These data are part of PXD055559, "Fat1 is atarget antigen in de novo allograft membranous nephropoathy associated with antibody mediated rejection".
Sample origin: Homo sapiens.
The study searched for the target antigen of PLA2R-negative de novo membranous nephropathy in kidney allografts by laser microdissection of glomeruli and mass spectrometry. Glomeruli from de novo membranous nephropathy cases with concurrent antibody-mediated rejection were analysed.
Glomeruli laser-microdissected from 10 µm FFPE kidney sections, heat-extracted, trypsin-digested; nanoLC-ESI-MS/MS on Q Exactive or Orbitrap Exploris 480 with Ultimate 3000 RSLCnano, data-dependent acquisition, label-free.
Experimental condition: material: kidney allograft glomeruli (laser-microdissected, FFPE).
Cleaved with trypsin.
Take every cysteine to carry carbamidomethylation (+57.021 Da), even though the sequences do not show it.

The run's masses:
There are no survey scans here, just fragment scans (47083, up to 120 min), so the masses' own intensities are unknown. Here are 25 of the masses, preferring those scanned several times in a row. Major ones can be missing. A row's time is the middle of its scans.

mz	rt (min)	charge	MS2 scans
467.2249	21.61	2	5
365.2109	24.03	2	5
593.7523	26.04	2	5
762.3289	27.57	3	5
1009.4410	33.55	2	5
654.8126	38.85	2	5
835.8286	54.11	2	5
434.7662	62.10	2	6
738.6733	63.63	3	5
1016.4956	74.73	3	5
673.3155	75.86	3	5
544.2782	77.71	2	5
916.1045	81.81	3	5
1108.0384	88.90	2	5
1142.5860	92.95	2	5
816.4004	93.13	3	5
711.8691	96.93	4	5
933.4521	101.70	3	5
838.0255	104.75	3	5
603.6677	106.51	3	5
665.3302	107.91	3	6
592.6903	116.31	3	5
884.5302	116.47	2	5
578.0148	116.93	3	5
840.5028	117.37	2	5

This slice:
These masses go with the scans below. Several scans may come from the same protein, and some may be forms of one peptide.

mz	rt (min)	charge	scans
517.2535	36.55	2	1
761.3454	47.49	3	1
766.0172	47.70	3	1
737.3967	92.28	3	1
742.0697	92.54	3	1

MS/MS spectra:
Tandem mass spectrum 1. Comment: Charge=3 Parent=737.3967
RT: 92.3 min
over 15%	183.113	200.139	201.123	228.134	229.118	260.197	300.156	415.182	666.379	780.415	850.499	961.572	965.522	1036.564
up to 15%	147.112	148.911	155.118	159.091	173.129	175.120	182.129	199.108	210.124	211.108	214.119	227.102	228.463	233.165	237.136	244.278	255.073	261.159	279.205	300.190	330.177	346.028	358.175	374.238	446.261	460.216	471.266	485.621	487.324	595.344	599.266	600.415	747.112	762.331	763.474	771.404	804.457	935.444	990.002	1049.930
Fragment assignments:
- 200.139: a(2)+
- 780.415: y(13)++
- 961.572: y(8)+
- 228.134: b(2)+
- 260.197: y(2)+
- 147.112: y(1)+
- 358.175: b(3)-NH3+
- 210.124: b(2)-H2O+
- 374.238: y(3)+
- 771.404: y(13)-H2O++
- 600.415: y(5)+
- 763.474: y(6)+
- 487.324: y(4)+
- 471.266: b(4)-NH3+
- 599.266: internal-PEKDE
- 211.108: b(2)-NH3+
Possible sequences:
* QVFLYPEKDEPTYILNIK, 0.99

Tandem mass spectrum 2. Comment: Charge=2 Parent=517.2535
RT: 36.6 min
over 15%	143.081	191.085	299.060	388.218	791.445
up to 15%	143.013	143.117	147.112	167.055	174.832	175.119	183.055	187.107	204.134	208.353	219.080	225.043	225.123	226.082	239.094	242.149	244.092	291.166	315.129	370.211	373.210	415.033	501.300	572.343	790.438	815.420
Fragment assignments:
- 388.218: y(4)+
- 191.085: a(2)+
- 244.092: internal-NE
- 315.129: internal-NEA
- 204.134: y(2)+
- 572.343: y(6)+
- 815.420: y(8)+
- 291.166: y(3)+
- 501.300: y(5)+
- 226.082: internal-NE-H2O
- 219.080: b(2)+
- 370.211: y(4)-H2O+
- 147.112: y(1)+
- 242.149: y(5)-H2O++
- 187.107: y(2)-NH3+
Possible sequences:
* SMNEAIPSGK, 0.99

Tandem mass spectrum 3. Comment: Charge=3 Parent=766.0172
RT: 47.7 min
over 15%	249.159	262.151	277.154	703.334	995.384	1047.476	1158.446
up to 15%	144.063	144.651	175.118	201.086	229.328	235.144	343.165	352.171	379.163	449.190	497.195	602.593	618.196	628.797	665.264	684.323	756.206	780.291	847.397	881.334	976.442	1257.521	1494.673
Fragment assignments:
- 703.334: y(7)+
- 1047.476: b(8)+
- 262.151: y(2)+
- 352.171: y(7)++
- 175.118: y(1)+
- 847.397: b(6)+
- 976.442: b(7)+
- 379.163: internal-TYN
- 343.165: y(7)-H2O++
- 201.086: internal-EA
Possible sequences:
* K[+14.0157]YTYNYEAESSSGVPGTADSR, 0.35
* something unlisted, 0.65

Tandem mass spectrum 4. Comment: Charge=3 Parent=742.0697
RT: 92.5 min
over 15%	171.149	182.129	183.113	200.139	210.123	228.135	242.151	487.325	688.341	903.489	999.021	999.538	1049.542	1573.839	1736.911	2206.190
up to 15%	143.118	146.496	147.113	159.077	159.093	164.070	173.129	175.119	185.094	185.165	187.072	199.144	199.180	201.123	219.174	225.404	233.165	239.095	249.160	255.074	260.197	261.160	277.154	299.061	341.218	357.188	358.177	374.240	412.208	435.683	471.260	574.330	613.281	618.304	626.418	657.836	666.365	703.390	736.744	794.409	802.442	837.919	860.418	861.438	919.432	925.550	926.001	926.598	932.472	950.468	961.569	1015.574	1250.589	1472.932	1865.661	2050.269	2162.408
Fragment assignments:
- 1573.839: y(13)+
- 1736.911: y(14)+
- 200.139: a(2)+
- 999.021: y(16)++
- 228.135: b(2)+
- 487.325: y(4)+
- 210.123: b(2)-H2O+
- 358.177: b(3)-NH3+
- 260.197: y(2)+
- 233.165: internal-FL-CO
- 860.418: b(7)-NH3+
- 374.240: y(3)+
- 147.113: y(1)+
- 613.281: internal-PEK[+14.0157]DE
- 261.160: internal-FL
- 961.569: y(8)+
- 471.260: b(4)-NH3+
- 341.218: internal-ILN
- 357.188: b(3)-H2O+
- 249.160: internal-LY-CO
- 277.154: internal-LY
Possible sequences:
* QVFLYPEK[+14.0157]DEPTYILNIK, 0.25
* QVFLYPEKDE[+14.0157]PTYILNIK, 0.05
* QVFLYPEKD[+14.0157]EPTYILNIK, 0.05
* something unlisted, 0.65
Too few site-determining ions to place the modification firmly.

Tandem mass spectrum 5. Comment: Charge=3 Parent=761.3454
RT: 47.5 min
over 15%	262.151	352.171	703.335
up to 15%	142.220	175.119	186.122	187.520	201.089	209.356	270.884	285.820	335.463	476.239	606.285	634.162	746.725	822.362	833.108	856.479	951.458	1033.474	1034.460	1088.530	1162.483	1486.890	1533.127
Fragment assignments:
- 703.335: y(7)+
- 262.151: y(2)+
- 352.171: y(7)++
- 606.285: y(6)+
- 175.119: y(1)+
- 1033.474: b(8)+
Possible sequences:
* KYTYNYEAESSSGVPGTADSR, 0.90

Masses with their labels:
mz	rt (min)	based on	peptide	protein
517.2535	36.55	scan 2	SMNEAIPSGK	KIRREL1
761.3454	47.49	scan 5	KYTYNYEAESSSGVPGTADSR	APOB
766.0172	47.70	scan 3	K[+14.0157]YTYNYEAESSSGVPGTADSR (only a guess)	APOB, if the peptide is right
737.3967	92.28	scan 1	QVFLYPEKDEPTYILNIK	APOB
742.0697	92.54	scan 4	QVFLYPEK[+14.0157]DEPTYILNIK (only a guess)	APOB, if the peptide is right

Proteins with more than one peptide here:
- Scans 1 and 5: 2 peptides of Apolipoprotein B-100 (APOB, P04114). These scans cover residues 51-71 and 140-157 of its 4563 residues. Scans 3 and 4 may belong here too.